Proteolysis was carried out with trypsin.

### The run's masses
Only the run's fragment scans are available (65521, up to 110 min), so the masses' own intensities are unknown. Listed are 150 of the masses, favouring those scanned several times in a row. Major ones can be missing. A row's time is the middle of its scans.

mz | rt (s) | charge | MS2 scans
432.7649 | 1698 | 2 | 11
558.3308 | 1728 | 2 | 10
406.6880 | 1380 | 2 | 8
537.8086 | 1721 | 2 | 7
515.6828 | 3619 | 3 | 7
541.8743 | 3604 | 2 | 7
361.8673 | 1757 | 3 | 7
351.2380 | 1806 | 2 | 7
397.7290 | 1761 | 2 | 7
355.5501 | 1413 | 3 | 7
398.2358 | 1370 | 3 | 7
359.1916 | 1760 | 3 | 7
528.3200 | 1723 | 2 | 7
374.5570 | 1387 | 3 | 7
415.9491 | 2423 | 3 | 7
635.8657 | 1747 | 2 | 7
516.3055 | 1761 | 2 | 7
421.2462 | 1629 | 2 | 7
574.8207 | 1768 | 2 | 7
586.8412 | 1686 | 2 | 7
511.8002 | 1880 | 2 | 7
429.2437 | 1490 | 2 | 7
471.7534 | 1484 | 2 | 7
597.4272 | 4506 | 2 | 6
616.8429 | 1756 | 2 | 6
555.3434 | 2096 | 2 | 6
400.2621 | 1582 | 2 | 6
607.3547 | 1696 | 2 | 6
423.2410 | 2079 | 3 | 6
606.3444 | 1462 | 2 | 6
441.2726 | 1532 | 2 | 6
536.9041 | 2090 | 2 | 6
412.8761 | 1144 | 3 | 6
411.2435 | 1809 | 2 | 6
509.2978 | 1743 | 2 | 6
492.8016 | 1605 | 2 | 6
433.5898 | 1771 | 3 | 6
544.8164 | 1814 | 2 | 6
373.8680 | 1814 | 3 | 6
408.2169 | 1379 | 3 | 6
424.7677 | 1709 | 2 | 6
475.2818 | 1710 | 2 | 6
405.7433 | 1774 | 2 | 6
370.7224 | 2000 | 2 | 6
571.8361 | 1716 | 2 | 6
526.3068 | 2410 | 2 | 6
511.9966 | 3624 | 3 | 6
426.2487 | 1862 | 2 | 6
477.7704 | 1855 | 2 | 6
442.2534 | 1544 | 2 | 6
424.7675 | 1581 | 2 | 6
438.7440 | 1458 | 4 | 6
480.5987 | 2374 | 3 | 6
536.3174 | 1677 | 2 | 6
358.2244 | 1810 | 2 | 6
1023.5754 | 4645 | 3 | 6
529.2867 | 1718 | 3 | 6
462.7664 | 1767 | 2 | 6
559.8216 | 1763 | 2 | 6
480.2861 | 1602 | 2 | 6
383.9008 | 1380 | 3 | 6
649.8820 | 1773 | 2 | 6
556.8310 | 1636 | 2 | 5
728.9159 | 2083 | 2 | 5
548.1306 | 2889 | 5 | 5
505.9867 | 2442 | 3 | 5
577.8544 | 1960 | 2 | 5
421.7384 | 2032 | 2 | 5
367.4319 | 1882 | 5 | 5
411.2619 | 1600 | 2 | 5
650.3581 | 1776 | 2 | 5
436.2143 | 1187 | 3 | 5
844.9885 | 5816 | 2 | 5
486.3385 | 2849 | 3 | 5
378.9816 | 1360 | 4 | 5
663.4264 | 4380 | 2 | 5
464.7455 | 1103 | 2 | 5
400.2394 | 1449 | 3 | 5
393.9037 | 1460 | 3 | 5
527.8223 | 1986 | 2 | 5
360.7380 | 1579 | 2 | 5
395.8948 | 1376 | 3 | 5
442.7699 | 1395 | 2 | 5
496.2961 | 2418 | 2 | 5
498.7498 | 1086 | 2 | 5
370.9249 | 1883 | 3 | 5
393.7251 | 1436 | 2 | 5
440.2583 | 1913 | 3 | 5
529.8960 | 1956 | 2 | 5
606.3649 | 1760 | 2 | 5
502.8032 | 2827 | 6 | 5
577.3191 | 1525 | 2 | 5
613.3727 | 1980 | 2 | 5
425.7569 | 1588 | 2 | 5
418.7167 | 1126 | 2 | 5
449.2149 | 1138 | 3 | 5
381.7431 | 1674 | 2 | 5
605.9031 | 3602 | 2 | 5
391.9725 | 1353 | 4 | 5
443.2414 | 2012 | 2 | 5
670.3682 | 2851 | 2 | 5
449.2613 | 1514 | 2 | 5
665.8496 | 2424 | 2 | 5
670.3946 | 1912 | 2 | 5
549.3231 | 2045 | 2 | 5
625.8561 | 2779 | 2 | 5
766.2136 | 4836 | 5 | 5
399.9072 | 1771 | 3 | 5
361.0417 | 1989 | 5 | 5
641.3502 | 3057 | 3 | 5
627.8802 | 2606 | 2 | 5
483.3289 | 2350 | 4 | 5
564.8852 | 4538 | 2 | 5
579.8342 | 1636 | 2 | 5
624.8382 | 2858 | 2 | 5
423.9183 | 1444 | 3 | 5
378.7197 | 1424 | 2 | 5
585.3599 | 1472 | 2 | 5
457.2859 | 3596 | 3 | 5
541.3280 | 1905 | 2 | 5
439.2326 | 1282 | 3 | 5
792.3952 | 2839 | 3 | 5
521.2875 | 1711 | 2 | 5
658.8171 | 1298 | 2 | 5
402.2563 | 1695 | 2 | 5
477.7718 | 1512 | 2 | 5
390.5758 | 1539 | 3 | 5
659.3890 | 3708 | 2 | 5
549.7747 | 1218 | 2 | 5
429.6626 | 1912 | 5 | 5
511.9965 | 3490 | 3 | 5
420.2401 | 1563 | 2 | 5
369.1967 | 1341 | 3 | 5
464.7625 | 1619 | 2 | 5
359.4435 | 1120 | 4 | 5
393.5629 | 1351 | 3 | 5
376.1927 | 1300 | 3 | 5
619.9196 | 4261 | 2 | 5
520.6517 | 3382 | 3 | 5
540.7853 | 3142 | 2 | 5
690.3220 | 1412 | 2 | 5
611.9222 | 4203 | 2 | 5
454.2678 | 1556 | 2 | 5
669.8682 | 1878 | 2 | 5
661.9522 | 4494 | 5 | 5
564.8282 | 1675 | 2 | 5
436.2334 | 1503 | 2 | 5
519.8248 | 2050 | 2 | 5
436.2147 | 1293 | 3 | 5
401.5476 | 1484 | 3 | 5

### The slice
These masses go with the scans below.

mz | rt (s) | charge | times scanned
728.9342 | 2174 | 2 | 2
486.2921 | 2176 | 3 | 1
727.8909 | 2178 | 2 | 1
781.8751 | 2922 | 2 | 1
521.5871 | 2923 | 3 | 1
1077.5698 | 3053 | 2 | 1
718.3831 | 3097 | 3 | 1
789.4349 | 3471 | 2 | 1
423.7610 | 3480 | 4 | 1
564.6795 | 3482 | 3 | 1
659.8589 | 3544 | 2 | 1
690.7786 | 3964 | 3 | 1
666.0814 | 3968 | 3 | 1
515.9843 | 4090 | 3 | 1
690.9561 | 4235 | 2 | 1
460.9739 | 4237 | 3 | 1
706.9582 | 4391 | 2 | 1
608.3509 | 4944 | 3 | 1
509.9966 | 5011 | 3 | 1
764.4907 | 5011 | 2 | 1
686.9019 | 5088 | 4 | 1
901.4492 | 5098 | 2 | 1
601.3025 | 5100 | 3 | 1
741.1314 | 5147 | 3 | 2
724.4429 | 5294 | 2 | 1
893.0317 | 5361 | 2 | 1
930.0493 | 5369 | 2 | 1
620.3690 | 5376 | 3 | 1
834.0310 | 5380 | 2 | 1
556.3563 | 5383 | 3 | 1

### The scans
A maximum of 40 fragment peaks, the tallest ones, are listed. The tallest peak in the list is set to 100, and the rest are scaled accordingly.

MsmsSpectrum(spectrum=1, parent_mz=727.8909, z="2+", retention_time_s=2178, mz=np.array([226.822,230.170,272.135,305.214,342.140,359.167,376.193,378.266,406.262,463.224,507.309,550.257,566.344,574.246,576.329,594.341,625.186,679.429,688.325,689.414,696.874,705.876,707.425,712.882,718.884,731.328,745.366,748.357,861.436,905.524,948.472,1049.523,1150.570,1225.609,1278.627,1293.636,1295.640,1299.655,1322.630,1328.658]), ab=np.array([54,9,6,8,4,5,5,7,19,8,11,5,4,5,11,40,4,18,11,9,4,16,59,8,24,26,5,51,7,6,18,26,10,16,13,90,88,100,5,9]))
Explained peaks: y3 376.193, y4 463.224, y5 550.257, y7 748.357, y8 861.436, y9 948.472, y10 1049.523, b1 406.262, b2 507.309, b3 594.341, b4 707.425, b6 905.524, y2-17 272.135, y3-17 359.167, y7-17 731.328, b3-18 576.329, b4-18 689.414, a1 378.266, a3 566.344, a4 679.429, parent-18^2 718.884, PTSSSN internal 574.246, tag ion 305.214
Proposed peptides:
- [+304.2071]-TTSIPTSSSNR [99%]

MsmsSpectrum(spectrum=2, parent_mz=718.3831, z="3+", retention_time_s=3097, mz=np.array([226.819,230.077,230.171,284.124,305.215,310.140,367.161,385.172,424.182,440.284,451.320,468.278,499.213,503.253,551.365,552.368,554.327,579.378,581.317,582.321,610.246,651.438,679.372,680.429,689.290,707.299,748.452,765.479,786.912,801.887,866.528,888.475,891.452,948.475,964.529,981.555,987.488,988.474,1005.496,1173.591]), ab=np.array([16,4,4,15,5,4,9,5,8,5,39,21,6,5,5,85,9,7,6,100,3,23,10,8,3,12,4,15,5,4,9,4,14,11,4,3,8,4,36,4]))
Explained peaks: y1 451.320, y2 552.368, y3 651.438, y4 765.479, y5 866.528, y6 981.555, b1 468.278, b2 582.321, b3 679.372, y4-17 748.452, y6-17 964.529, b7-17 987.488, a1 440.284, a2 554.327, PAD internal 284.124, PADT internal 385.172, PADTN internal 499.213, tag ion 305.215
Proposed peptides:
- [+304.2071]-YNPPNGGPADTNVTK[+304.2071] [90%]

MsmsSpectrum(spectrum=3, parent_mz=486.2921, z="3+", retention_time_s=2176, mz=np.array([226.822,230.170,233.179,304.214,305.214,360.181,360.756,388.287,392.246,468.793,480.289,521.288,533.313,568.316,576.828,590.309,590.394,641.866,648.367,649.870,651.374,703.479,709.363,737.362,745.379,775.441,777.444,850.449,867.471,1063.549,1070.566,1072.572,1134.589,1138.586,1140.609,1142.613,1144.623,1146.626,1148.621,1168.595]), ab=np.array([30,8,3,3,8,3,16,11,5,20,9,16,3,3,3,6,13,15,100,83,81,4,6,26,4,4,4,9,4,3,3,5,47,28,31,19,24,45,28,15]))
Explained peaks: y2^2 304.214, y3^2 360.756, y5^2 468.793, y6^2 533.313, b1 392.246, b2 521.288, b4 737.362, b5 850.449, y2-17 590.394, y3-17 703.479, b3-18 590.309, a4 709.363, parent-18^3 480.289, tag ion 305.214
Proposed peptides:
- [+304.2071]-SESELK[+304.2071]R [98%]

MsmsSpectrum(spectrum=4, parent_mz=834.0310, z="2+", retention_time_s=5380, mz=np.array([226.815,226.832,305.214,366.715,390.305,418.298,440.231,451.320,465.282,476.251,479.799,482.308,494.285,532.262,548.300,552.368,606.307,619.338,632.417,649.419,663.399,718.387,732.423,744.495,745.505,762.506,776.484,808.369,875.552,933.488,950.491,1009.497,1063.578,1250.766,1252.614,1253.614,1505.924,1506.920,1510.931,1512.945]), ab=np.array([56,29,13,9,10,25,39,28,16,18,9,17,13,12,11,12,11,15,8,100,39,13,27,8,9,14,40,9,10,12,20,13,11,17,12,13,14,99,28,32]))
Explained peaks: y4 482.308, b1 418.298, b4 744.495, y4-17 465.282, a1 390.305, tag ion 305.214
Proposed peptides:
- [+304.2071]-LNVLTLNLPPLR [90%]

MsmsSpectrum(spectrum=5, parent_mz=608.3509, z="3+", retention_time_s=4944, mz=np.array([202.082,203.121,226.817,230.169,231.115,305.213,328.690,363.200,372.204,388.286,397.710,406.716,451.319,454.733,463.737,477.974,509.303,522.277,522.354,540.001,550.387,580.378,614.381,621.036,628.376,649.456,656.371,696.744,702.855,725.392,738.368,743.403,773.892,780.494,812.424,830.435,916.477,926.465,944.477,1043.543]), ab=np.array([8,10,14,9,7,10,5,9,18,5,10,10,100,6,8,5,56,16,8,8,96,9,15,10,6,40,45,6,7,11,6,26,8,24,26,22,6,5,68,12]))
Explained peaks: y1 451.319, y2 550.387, y3 649.456, y4 780.494, b2 509.303, b3 656.371, b4 743.403, b5 830.435, b6 944.477, b7 1043.543, b4-18 725.392, b5-18 812.424, b6-18 926.465, a3 628.376, a6 916.477, SN internal 202.082, VM-28 internal 203.121, VM internal 231.115, tag ion 305.213
Proposed peptides:
- [+304.2071]-GFFSSNVMVVK[+304.2071] [99%]

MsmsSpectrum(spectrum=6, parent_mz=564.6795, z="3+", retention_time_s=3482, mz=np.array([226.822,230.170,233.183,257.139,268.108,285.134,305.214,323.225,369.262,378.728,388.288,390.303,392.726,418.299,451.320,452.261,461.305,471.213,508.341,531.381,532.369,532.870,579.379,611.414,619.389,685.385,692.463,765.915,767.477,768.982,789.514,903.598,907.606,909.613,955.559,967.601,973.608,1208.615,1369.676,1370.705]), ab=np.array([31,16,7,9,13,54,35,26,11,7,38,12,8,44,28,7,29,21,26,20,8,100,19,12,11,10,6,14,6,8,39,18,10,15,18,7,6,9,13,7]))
Explained peaks: y1 451.320, y2 508.341, y3 579.379, y4 692.463, y5 789.514, y6^2 611.414, b2 285.134, b3 471.213, b4^2 452.261, a2 257.139, tag ion 305.214
Proposed peptides:
- FHWK[+304.2071]PLAGK[+304.2071] [99%]

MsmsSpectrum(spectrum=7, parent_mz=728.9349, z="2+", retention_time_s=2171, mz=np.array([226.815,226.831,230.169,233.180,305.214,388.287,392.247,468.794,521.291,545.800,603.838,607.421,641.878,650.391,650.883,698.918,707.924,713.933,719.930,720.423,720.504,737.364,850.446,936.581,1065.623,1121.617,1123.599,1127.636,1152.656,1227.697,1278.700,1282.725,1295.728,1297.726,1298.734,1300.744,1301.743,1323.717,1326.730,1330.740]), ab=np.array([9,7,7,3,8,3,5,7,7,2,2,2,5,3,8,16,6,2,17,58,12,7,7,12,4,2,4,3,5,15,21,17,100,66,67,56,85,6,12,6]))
The same neutral mass as scan 3, in a different charge state and at about the same time. The peaks in common include scan 3's b1, b2, b4, b5 and y5^2.
Explained peaks: y2 607.421, y3 720.504, y5 936.581, y5^2 468.794, y6 1065.623, b1 392.247, b2 521.291, b4 737.364, b5 850.446, b6^2 641.878, parent-18^2 719.930, parent-17^2 720.423, tag ion 305.214
Proposed peptides:
- [+304.2071]-SESELK[+304.2071]R [98%]

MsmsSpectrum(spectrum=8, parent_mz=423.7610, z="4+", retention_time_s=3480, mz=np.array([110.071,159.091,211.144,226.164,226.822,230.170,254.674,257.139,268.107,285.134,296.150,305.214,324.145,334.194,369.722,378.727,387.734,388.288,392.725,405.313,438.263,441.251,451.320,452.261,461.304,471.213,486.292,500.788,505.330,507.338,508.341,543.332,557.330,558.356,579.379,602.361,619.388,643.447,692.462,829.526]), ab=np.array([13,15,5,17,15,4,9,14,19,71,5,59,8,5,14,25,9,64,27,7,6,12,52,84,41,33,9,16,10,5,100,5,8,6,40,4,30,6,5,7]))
Same neutral mass as scan 6, in a different charge state and at about the same time. Shared peaks include scan 6's b2, b3, b4^2, y1, y2, y3 and y4.
Explained peaks: y1 451.320, y1^2 226.164, y2 508.341, y2^2 254.674, y3 579.379, y4 692.462, b2 285.134, b3 471.213, b4^2 452.261, b5^2 500.788, b5^3 334.194, b6^2 557.330, a2 257.139, PL internal 211.144, HW-28 internal 296.150, HW internal 324.145, WK[+304.2071] internal 619.388, K[+304.2071]PL internal 643.447, WK[+304.2071]PL internal 829.526, immonium H 110.071, immonium W 159.091, tag ion 305.214
Proposed peptides:
- FHWK[+304.2071]PLAGK[+304.2071] [99%]

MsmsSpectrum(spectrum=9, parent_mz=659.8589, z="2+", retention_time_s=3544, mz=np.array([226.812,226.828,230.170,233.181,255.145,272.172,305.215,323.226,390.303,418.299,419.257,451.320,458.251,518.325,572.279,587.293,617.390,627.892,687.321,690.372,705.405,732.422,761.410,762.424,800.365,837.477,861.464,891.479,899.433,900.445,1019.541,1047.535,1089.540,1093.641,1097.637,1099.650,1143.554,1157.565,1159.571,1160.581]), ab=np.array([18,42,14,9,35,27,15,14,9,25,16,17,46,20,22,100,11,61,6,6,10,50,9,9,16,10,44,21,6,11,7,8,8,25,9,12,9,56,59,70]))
Explained peaks: y2 272.172, y3 458.251, y4 587.293, b1 419.257, b2 518.325, b3 617.390, b4 732.422, b5 861.464, b6 1047.535, y2-17 255.145, a6 1019.541, tag ion 305.215
Proposed peptides:
- [+304.2071]-NVVDEWPR [99%]

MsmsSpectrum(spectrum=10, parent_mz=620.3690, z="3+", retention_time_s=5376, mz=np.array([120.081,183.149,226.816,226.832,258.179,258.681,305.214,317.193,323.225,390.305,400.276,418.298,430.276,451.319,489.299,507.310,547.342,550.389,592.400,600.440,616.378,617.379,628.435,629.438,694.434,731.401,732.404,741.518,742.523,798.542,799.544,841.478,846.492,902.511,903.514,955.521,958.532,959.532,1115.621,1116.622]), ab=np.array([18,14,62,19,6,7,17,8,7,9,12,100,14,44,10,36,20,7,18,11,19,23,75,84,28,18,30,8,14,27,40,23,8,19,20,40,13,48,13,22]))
Explained peaks: y1 451.319, y2 550.389, b1 418.298, b2 547.342, b4 841.478, b5 955.521, a1 390.305, immonium F 120.081, tag ion 305.214
Proposed peptides:
- [+304.2071]-LEFFNPLGSVK[+304.2071] [99%]

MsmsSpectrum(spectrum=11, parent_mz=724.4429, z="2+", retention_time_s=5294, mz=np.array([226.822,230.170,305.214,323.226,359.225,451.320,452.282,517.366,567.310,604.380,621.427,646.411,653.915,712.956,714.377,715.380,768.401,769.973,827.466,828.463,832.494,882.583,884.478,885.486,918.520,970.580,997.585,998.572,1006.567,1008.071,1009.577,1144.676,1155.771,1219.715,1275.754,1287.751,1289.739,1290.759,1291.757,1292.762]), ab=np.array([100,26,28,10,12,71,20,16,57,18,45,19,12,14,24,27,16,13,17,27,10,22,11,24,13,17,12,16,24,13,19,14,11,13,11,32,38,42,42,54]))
Explained peaks: y1 451.320, y3 621.427, b1 452.282, b2 567.310, b3 714.377, b4 827.466, b5 884.478, tag ion 305.214
Proposed peptides:
- [+304.2071]-FDFLGLK[+304.2071] [98%]

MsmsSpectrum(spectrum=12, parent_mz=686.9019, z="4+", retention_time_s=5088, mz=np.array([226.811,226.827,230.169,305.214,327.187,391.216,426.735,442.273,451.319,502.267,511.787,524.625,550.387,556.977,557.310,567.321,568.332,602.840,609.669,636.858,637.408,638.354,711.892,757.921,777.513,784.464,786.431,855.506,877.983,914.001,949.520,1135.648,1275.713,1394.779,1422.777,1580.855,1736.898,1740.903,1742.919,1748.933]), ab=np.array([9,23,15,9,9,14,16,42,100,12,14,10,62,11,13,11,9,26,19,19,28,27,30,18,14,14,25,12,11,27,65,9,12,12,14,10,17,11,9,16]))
Explained peaks: y1 451.319, y2 550.387, y4 777.513, b1 442.273, b3^2 327.187, b4^2 391.216, b5^2 426.735, b7^2 511.787, b8 1135.648, b8^2 568.332, b9^2 636.858, b11^2 757.921, b12^2 786.431, b12^3 524.625, b13^3 556.977, tag ion 305.214, b13^3 iso1 557.310
Proposed peptides:
- [+304.2071]-HPNQALGLHLEGPWLNLVK[+304.2071] [99%]

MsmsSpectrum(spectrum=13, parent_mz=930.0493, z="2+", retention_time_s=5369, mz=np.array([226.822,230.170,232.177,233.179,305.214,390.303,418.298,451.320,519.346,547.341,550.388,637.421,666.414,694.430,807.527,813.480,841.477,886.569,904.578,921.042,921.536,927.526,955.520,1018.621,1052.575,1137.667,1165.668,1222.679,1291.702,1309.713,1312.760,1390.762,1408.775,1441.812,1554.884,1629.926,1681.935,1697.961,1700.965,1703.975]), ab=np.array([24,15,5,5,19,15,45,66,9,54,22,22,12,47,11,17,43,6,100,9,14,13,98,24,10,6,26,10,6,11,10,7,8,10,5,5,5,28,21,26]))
The same neutral mass as scan 10, at another charge and at about the same time. The peaks in common include scan 10's b1, b2, b4, b5, y1 and y2.
Explained peaks: y1 451.320, y2 550.388, y3 637.421, y5 807.527, y6 904.578, y7 1018.621, y9 1312.760, y10 1441.812, b1 418.298, b2 547.341, b4 841.477, b5 955.520, b6 1052.575, b7 1165.668, b8 1222.679, b9 1309.713, b10 1408.775, y6-18 886.569, b9-18 1291.702, b10-18 1390.762, a1 390.303, a2 519.346, a3 666.414, a4 813.480, a5 927.526, a7 1137.667, parent-18^2 921.042, parent-17^2 921.536, tag ion 305.214
Proposed peptides:
- [+304.2071]-LEFFNPLGSVK[+304.2071] [99%]

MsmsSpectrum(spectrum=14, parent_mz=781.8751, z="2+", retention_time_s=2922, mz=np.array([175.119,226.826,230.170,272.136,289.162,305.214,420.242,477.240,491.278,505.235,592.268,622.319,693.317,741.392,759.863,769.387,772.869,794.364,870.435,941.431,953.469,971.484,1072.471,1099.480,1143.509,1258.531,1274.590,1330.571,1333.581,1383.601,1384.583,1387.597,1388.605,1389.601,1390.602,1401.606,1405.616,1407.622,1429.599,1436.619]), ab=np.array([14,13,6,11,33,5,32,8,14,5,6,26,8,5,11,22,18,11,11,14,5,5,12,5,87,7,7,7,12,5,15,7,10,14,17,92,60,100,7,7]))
Explained peaks: y1 175.119, y2 289.162, y4 505.235, y5 592.268, y6 693.317, y7 794.364, y8 941.431, y9 1072.471, y10 1143.509, b1 420.242, b2 491.278, b3 622.319, b4 769.387, b5 870.435, b6 971.484, b9 1274.590, y2-17 272.136, b6-18 953.469, a4 741.392, parent-18^2 772.869, tag ion 305.214
Proposed peptides:
- [+304.2071]-DAMFTTSSENR [99%]

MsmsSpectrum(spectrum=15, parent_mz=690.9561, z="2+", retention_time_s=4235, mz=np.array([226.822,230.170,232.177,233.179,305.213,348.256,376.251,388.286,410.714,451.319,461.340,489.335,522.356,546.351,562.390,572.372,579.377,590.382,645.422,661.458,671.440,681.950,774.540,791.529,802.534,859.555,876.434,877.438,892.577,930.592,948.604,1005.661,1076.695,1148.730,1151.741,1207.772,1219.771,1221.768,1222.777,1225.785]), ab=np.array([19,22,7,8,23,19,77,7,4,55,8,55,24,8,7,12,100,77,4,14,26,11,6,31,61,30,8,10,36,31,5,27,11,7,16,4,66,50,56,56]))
Explained peaks: y1 451.319, y2 522.356, y3 579.377, y5 791.529, y6 892.577, y7 1005.661, b1 376.251, b2 489.335, b3 590.382, b5 802.534, b6 859.555, b7 930.592, b3-18 572.372, b4-18 671.440, a1 348.256, a2 461.340, a3 562.390, a5 774.540, parent-18^2 681.950, tag ion 305.213
Proposed peptides:
- [+304.2071]-ALTVLGAK[+304.2071] [99%]

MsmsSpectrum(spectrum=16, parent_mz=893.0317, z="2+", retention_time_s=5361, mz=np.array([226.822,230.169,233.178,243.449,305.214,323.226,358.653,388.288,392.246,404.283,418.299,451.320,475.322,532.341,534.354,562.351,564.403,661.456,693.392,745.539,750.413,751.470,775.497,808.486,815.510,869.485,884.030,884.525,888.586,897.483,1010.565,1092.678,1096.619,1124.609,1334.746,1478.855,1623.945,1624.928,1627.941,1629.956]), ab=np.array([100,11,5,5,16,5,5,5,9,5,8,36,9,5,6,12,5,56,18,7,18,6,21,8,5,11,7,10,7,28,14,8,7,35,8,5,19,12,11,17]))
Explained peaks: y1 451.320, y2 564.403, y3 661.456, y4 775.497, y5 888.586, y7 1092.678, b1 392.246, b3 562.351, b4 693.392, b5 750.413, b6 897.483, b7 1010.565, b8 1124.609, b10 1334.746, a3 534.354, a6 869.485, a8 1096.619, parent-18^2 884.030, parent-17^2 884.525, tag ion 305.214
Proposed peptides:
- [+304.2071]-SGLMGFLNPLK[+304.2071] [99%]

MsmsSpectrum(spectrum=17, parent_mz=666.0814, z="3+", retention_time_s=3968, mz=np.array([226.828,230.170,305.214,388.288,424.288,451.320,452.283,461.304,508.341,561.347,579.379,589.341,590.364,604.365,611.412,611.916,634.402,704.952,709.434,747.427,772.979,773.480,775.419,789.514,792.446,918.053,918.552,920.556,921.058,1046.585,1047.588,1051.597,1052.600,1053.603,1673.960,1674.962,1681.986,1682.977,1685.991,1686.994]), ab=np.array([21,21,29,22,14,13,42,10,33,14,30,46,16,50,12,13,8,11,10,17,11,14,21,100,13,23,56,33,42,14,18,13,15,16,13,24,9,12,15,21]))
Against scan 6, this peptide measures about 304.21 Da heavier. Shared peaks include scan 6's y1, y2, y3, y5 and y6^2. Moved by the same mass, divided by the ion's charge: scan 6's b2 to 589.341, b3 to 775.419, b4^2 to 604.365.
Explained peaks: y1 451.320, y2 508.341, y3 579.379, y5 789.514, y6^2 611.412, y8^2 772.979, b1 452.283, b2 589.341, b3 775.419, b4^2 604.365, b6^2 709.434, a1 424.288, a2 561.347, a3 747.427, tag ion 305.214, y6^2 iso1 611.916, y8^2 iso1 773.480
Proposed peptides:
- [+304.2071]-FHWK[+304.2071]PLAGK[+304.2071] [99%]

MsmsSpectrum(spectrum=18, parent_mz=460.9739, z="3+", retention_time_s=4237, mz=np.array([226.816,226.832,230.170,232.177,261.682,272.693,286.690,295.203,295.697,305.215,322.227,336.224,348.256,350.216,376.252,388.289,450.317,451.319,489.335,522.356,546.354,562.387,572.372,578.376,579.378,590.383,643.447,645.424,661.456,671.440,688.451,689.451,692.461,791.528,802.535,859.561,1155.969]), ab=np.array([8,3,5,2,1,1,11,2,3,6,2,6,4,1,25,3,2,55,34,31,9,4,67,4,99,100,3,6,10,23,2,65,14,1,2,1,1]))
Same neutral mass as scan 15, in a different charge state and at about the same time. The peaks in common include scan 15's b2, b3, b5, b6, y1, y2, y3 and y5.
Explained peaks: y1 451.319, y2 522.356, y2^2 261.682, y3 579.378, y4 692.461, y5 791.528, b1 376.252, b2 489.335, b3 590.383, b4 689.451, b5 802.535, b6 859.561, b3-18 572.372, b4-18 671.440, a1 348.256, a3 562.387, a4 661.456, tag ion 305.215
Proposed peptides:
- [+304.2071]-ALTVLGAK[+304.2071] [99%]

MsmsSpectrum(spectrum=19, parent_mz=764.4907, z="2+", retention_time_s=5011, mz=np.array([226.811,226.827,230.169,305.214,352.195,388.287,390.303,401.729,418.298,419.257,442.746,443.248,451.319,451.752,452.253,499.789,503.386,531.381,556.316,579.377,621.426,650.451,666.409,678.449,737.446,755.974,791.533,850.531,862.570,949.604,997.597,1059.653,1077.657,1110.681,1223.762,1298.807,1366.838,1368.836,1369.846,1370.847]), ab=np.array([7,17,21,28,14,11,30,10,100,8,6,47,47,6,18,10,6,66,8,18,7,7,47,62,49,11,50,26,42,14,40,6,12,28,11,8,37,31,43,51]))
Explained peaks: y1 451.319, y2 579.377, y3 666.409, y4 737.446, y5 850.531, y6 997.597, y7 1110.681, b1 418.298, b2 531.381, b3 678.449, b4 791.533, b5 862.570, b6 949.604, b7 1077.657, b7-18 1059.653, a1 390.303, a2 503.386, a3 650.451, parent-17^2 755.974, tag ion 305.214
Proposed peptides:
- [+304.2071]-LIFLASQK[+304.2071] [99%]

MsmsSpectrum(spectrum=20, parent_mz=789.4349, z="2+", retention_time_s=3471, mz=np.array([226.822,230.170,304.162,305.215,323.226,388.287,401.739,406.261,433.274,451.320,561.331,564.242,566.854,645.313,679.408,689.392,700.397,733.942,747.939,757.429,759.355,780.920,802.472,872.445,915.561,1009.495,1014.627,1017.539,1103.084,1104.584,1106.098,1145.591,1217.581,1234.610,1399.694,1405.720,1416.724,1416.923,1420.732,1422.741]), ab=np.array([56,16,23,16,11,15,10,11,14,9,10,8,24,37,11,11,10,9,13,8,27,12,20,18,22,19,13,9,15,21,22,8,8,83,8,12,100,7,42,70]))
Explained peaks: y2 304.162, y4 564.242, y8 1017.539, y9 1145.591, b1 433.274, b2 561.331, b3 689.392, b4 802.472, b5 915.561, b6 1014.627, y7-17 872.445, parent-17^2 780.920, tag ion 305.215
Proposed peptides:
- [+304.2071]-QQQLIVMEER [99%]

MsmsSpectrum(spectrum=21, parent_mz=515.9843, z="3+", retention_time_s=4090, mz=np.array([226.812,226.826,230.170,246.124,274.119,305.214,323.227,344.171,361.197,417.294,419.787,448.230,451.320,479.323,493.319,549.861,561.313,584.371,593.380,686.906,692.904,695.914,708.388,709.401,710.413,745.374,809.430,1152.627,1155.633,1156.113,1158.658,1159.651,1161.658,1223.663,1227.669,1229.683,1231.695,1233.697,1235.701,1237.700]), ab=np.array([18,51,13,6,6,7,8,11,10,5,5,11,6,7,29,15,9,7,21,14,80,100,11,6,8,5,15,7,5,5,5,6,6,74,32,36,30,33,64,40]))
Explained peaks: y2 361.197, y3 448.230, y4 561.313, y5 708.388, y6 809.430, b2^2 419.787, b3^2 493.319, b4^2 549.861, b5^2 593.380, y2-17 344.171, b5-18^2 584.371, tag ion 305.214
Proposed peptides:
- [+304.2071]-K[+304.2071]TFLSWR [99%]

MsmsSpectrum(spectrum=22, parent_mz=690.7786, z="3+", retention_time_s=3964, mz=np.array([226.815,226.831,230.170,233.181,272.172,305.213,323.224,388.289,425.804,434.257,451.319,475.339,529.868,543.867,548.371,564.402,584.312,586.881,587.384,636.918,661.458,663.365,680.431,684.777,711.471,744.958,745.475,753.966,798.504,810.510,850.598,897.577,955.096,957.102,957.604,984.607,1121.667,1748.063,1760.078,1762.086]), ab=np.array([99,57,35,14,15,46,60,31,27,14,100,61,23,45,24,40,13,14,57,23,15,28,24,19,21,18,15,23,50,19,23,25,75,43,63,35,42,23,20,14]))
Explained peaks: y1 451.319, y2 564.402, y3 711.471, y4 798.504, y5 897.577, y6 984.607, y7 1121.667, b2 850.598, b2^2 425.804, b3^2 475.339, b4^2 543.867, b5^2 587.384, b6^2 636.918, b7^2 680.431, b8^2 753.966, b9^2 810.510, b8-18^2 744.958, parent-18^3 684.777, tag ion 305.213
Proposed peptides:
- [+304.2071]-K[+304.2071]LVHSVSFLK[+304.2071] [99%]

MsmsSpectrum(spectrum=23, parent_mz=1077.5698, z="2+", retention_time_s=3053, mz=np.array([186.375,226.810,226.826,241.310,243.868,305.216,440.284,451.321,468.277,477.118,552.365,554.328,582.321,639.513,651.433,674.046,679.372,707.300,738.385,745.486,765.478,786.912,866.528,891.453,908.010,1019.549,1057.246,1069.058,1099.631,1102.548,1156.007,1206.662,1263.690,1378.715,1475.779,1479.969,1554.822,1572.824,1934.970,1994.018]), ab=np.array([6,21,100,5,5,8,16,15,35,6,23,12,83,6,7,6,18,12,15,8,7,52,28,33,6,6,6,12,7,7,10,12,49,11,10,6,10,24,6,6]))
Against scan 2, this peptide measures about 1.00 Da heavier. The peaks in common include scan 2's b1, b2, b3, y1, y2, y3, y4 and y5.
Explained peaks: y1 451.321, y2 552.365, y3 651.433, y4 765.478, y5 866.528, y9 1206.662, y10 1263.690, y11 1378.715, y12 1475.779, y12^2 738.385, y13 1572.824, y13^2 786.912, b1 468.277, b2 582.321, b3 679.372, b5 891.453, b8 1102.548, y13-18 1554.822, a1 440.284, a2 554.328, parent-17^2 1069.058, tag ion 305.216
Proposed peptides:
- [+304.2071]-YNPPN[+0.9840]GGPADTNVTK[+304.2071] [99%]

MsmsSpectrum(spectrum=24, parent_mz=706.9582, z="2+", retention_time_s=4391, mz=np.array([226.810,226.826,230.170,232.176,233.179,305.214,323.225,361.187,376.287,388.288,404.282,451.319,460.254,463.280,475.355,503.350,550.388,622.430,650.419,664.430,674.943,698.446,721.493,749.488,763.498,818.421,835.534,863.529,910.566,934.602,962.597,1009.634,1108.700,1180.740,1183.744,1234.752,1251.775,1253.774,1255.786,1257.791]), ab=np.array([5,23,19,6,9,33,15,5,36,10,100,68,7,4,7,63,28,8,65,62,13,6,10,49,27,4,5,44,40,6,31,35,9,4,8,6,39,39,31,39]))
Explained peaks: y1 451.319, y2 550.388, y3 664.430, y4 763.498, y5 910.566, y6 1009.634, b1 404.282, b2 503.350, b3 650.419, b4 749.488, b5 863.529, b6 962.597, a1 376.287, a2 475.355, a4 721.493, a5 835.534, a6 934.602, parent-17^2 698.446, FVN internal 361.187, VFVN internal 460.254, tag ion 305.214
Proposed peptides:
- [+304.2071]-VVFVNVK[+304.2071] [99%]

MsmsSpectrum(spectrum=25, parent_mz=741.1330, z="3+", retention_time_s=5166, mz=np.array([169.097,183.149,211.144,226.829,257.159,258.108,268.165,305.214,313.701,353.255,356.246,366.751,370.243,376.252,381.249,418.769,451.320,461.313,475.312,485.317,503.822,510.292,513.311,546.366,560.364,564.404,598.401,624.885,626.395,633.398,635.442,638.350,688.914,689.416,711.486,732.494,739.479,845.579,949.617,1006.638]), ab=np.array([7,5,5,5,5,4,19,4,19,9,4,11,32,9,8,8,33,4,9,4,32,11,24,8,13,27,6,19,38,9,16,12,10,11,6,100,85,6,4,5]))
Explained peaks: y1 451.320, y2 564.404, y3 635.442, y4 732.494, y4^2 366.751, y5 845.579, b1 376.252, b2 513.311, b2^2 257.159, b3 626.395, b3^2 313.701, b4 739.479, b4^2 370.243, b5^2 418.769, b6 949.617, b6^2 475.312, b7 1006.638, b7^2 503.822, b8^2 560.364, b9^2 624.885, b10^2 688.914, a2 485.317, a3 598.401, a4 711.486, PA internal 169.097, LP-28 internal 183.149, LP internal 211.144, EQ internal 258.108, PLG internal 268.165, LPLG internal 381.249, PLGIE internal 510.292, PLGIEQ internal 638.350, tag ion 305.214, b10^2 iso1 689.416
Proposed peptides:
- [+304.2071]-AHLLPLGIEQLPALK[+304.2071] [99%]

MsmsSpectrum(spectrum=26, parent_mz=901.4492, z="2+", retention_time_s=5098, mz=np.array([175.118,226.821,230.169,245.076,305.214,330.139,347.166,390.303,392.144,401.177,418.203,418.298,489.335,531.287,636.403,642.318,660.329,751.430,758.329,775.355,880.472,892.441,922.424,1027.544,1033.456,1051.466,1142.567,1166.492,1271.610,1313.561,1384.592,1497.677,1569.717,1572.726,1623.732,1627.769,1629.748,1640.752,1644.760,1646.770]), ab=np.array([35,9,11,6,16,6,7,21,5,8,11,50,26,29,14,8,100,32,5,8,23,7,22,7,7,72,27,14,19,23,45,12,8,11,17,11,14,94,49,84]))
Explained peaks: y1 175.118, y3 347.166, y4 418.203, y5 531.287, y6 660.329, y7 775.355, y8 922.424, y9 1051.466, y10 1166.492, y11 1313.561, y12 1384.592, b1 418.298, b2 489.335, b3 636.403, b4 751.430, b5 880.472, b6 1027.544, b7 1142.567, b8 1271.610, b12 1627.769, y3-17 330.139, y4-17 401.177, y6-18 642.318, y7-17 758.329, y9-18 1033.456, a1 390.303, parent-18^2 892.441, DE internal 245.076, FDE internal 392.144, tag ion 305.214
Proposed peptides:
- [+304.2071]-LAFDEFDELAGDR [99%]

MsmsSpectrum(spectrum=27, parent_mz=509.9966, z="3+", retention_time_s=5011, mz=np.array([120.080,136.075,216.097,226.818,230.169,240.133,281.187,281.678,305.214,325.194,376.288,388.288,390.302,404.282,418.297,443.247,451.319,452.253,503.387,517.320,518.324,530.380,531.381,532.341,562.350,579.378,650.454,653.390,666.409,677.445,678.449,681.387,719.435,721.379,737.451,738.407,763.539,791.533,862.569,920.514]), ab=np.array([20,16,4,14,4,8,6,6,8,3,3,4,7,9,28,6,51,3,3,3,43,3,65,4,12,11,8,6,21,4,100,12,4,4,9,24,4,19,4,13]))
The same neutral mass as scan 19, in a different charge state and at about the same time. Shared peaks include scan 19's b2, b3, b4, b5, y1, y2, y3 and y4.
Explained peaks: y1 451.319, y2 579.378, y3 666.409, y4 737.451, b1 418.297, b2 531.381, b3 678.449, b4 791.533, b5 862.569, y2-17 562.350, y2-17^2 281.678, y3-17^2 325.194, y4-18 719.435, a1 390.302, a2 503.387, a3 650.454, a4 763.539, SQ internal 216.097, immonium F 120.080, tag ion 305.214
Proposed peptides:
- [+304.2071]-LIFLASQK[+304.2071] [99%]

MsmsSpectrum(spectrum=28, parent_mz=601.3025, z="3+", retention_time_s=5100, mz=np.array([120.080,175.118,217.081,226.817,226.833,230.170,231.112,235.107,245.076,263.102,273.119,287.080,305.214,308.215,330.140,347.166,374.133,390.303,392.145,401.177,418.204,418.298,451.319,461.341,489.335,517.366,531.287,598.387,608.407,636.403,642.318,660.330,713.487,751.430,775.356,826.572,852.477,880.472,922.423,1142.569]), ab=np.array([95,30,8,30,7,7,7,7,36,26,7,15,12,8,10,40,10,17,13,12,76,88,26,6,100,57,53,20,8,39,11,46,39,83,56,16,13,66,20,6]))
Same neutral mass as scan 26, in a different charge state and at about the same time. The peaks in common include that scan's b7, y1, y3, y4, y5, y6, y7 and y8.
Explained peaks: y1 175.118, y3 347.166, y4 418.204, y5 531.287, y6 660.330, y7 775.356, y8 922.423, b1 418.298, b2 489.335, b3 636.403, b4 751.430, b5 880.472, b7 1142.569, y2-17 273.119, y3-17 330.140, y4-17 401.177, y6-18 642.318, a1 390.303, a2 461.341, a3 608.407, a5 852.477, DE-28 internal 217.081, FD-28 internal 235.107, DE internal 245.076, FD internal 263.102, FDE-18 internal 374.133, FDE internal 392.145, immonium F 120.080, tag ion 305.214
Proposed peptides:
- [+304.2071]-LAFDEFDELAGDR [99%]

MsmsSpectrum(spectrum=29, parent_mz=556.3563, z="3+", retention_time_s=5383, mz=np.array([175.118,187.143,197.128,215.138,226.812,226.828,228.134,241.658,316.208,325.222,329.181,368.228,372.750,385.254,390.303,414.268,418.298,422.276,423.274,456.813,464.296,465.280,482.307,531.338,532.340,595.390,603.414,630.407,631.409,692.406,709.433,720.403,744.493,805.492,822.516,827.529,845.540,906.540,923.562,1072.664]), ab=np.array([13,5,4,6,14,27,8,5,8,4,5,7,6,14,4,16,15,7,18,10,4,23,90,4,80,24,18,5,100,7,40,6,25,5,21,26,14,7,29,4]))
The same neutral mass as scan 4, in a different charge state and at about the same time. Recurring here: scan 4's b1, b4 and y4.
Explained peaks: y1 175.118, y3 385.254, y4 482.307, y4^2 241.658, y5 595.390, y6 709.433, y7 822.516, y8 923.562, b1 418.298, b2 532.340, b3 631.409, b4 744.493, b5 845.540, b7 1072.664, y3-17 368.228, y4-18 464.296, y4-17 465.280, y6-17 692.406, y7-17 805.492, y8-17 906.540, b5-18 827.529, a1 390.303, a3 603.414, LT-28 internal 187.143, LT-18 internal 197.128, LT internal 215.138, LN internal 228.134, TLN internal 329.181
Proposed peptides:
- [+304.2071]-LNVLTLNLPPLR [99%]

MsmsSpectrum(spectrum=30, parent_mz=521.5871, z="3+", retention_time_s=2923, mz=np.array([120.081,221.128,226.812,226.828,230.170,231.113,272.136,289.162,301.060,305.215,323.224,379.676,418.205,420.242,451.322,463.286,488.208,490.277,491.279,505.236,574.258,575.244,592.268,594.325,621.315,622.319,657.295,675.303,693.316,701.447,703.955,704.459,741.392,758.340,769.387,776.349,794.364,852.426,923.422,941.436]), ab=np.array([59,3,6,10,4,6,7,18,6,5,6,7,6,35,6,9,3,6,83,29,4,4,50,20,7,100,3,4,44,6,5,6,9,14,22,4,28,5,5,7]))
The same neutral mass as scan 14, at another charge and at about the same time. Shared peaks include scan 14's b3, b4, y2, y4, y5, y6, y7 and y8.
Explained peaks: y2 289.162, y3 418.205, y4 505.236, y5 592.268, y6 693.316, y7 794.364, y8 941.436, b1 420.242, b2 491.279, b3 622.319, b4 769.387, y2-17 272.136, y4-17 488.208, y5-18 574.258, y5-17 575.244, y6-18 675.303, y7-18 776.349, y8-18 923.422, b5-18 852.426, a2 463.286, a3 594.325, a4 741.392, immonium F 120.081, tag ion 305.215
Proposed peptides:
- [+304.2071]-DAMFTTSSENR [99%]

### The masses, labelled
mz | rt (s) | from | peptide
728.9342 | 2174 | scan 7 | [+304.2071]-SESELK[+304.2071]R
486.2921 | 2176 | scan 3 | [+304.2071]-SESELK[+304.2071]R
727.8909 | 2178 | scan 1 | [+304.2071]-TTSIPTSSSNR
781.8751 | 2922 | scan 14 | [+304.2071]-DAMFTTSSENR
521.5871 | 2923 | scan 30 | [+304.2071]-DAMFTTSSENR
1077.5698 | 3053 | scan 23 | [+304.2071]-YNPPN[+0.9840]GGPADTNVTK[+304.2071]
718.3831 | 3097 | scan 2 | [+304.2071]-YNPPNGGPADTNVTK[+304.2071]
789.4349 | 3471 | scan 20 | [+304.2071]-QQQLIVMEER
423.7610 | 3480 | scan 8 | FHWK[+304.2071]PLAGK[+304.2071]
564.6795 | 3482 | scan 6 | FHWK[+304.2071]PLAGK[+304.2071]
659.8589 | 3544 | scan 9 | [+304.2071]-NVVDEWPR
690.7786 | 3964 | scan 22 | [+304.2071]-K[+304.2071]LVHSVSFLK[+304.2071]
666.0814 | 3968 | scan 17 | [+304.2071]-FHWK[+304.2071]PLAGK[+304.2071]
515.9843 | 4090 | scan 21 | [+304.2071]-K[+304.2071]TFLSWR
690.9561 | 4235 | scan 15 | [+304.2071]-ALTVLGAK[+304.2071]
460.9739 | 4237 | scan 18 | [+304.2071]-ALTVLGAK[+304.2071]
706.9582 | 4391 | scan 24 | [+304.2071]-VVFVNVK[+304.2071]
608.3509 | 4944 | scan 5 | [+304.2071]-GFFSSNVMVVK[+304.2071]
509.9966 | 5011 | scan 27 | [+304.2071]-LIFLASQK[+304.2071]
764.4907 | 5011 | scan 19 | [+304.2071]-LIFLASQK[+304.2071]
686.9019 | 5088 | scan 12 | [+304.2071]-HPNQALGLHLEGPWLNLVK[+304.2071]
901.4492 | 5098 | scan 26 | [+304.2071]-LAFDEFDELAGDR
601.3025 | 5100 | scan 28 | [+304.2071]-LAFDEFDELAGDR
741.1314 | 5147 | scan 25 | [+304.2071]-AHLLPLGIEQLPALK[+304.2071]
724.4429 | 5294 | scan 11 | [+304.2071]-FDFLGLK[+304.2071]
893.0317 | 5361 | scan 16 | [+304.2071]-SGLMGFLNPLK[+304.2071]
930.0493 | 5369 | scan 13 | [+304.2071]-LEFFNPLGSVK[+304.2071]
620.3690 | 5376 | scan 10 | [+304.2071]-LEFFNPLGSVK[+304.2071]
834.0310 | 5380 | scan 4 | [+304.2071]-LNVLTLNLPPLR
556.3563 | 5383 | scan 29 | [+304.2071]-LNVLTLNLPPLR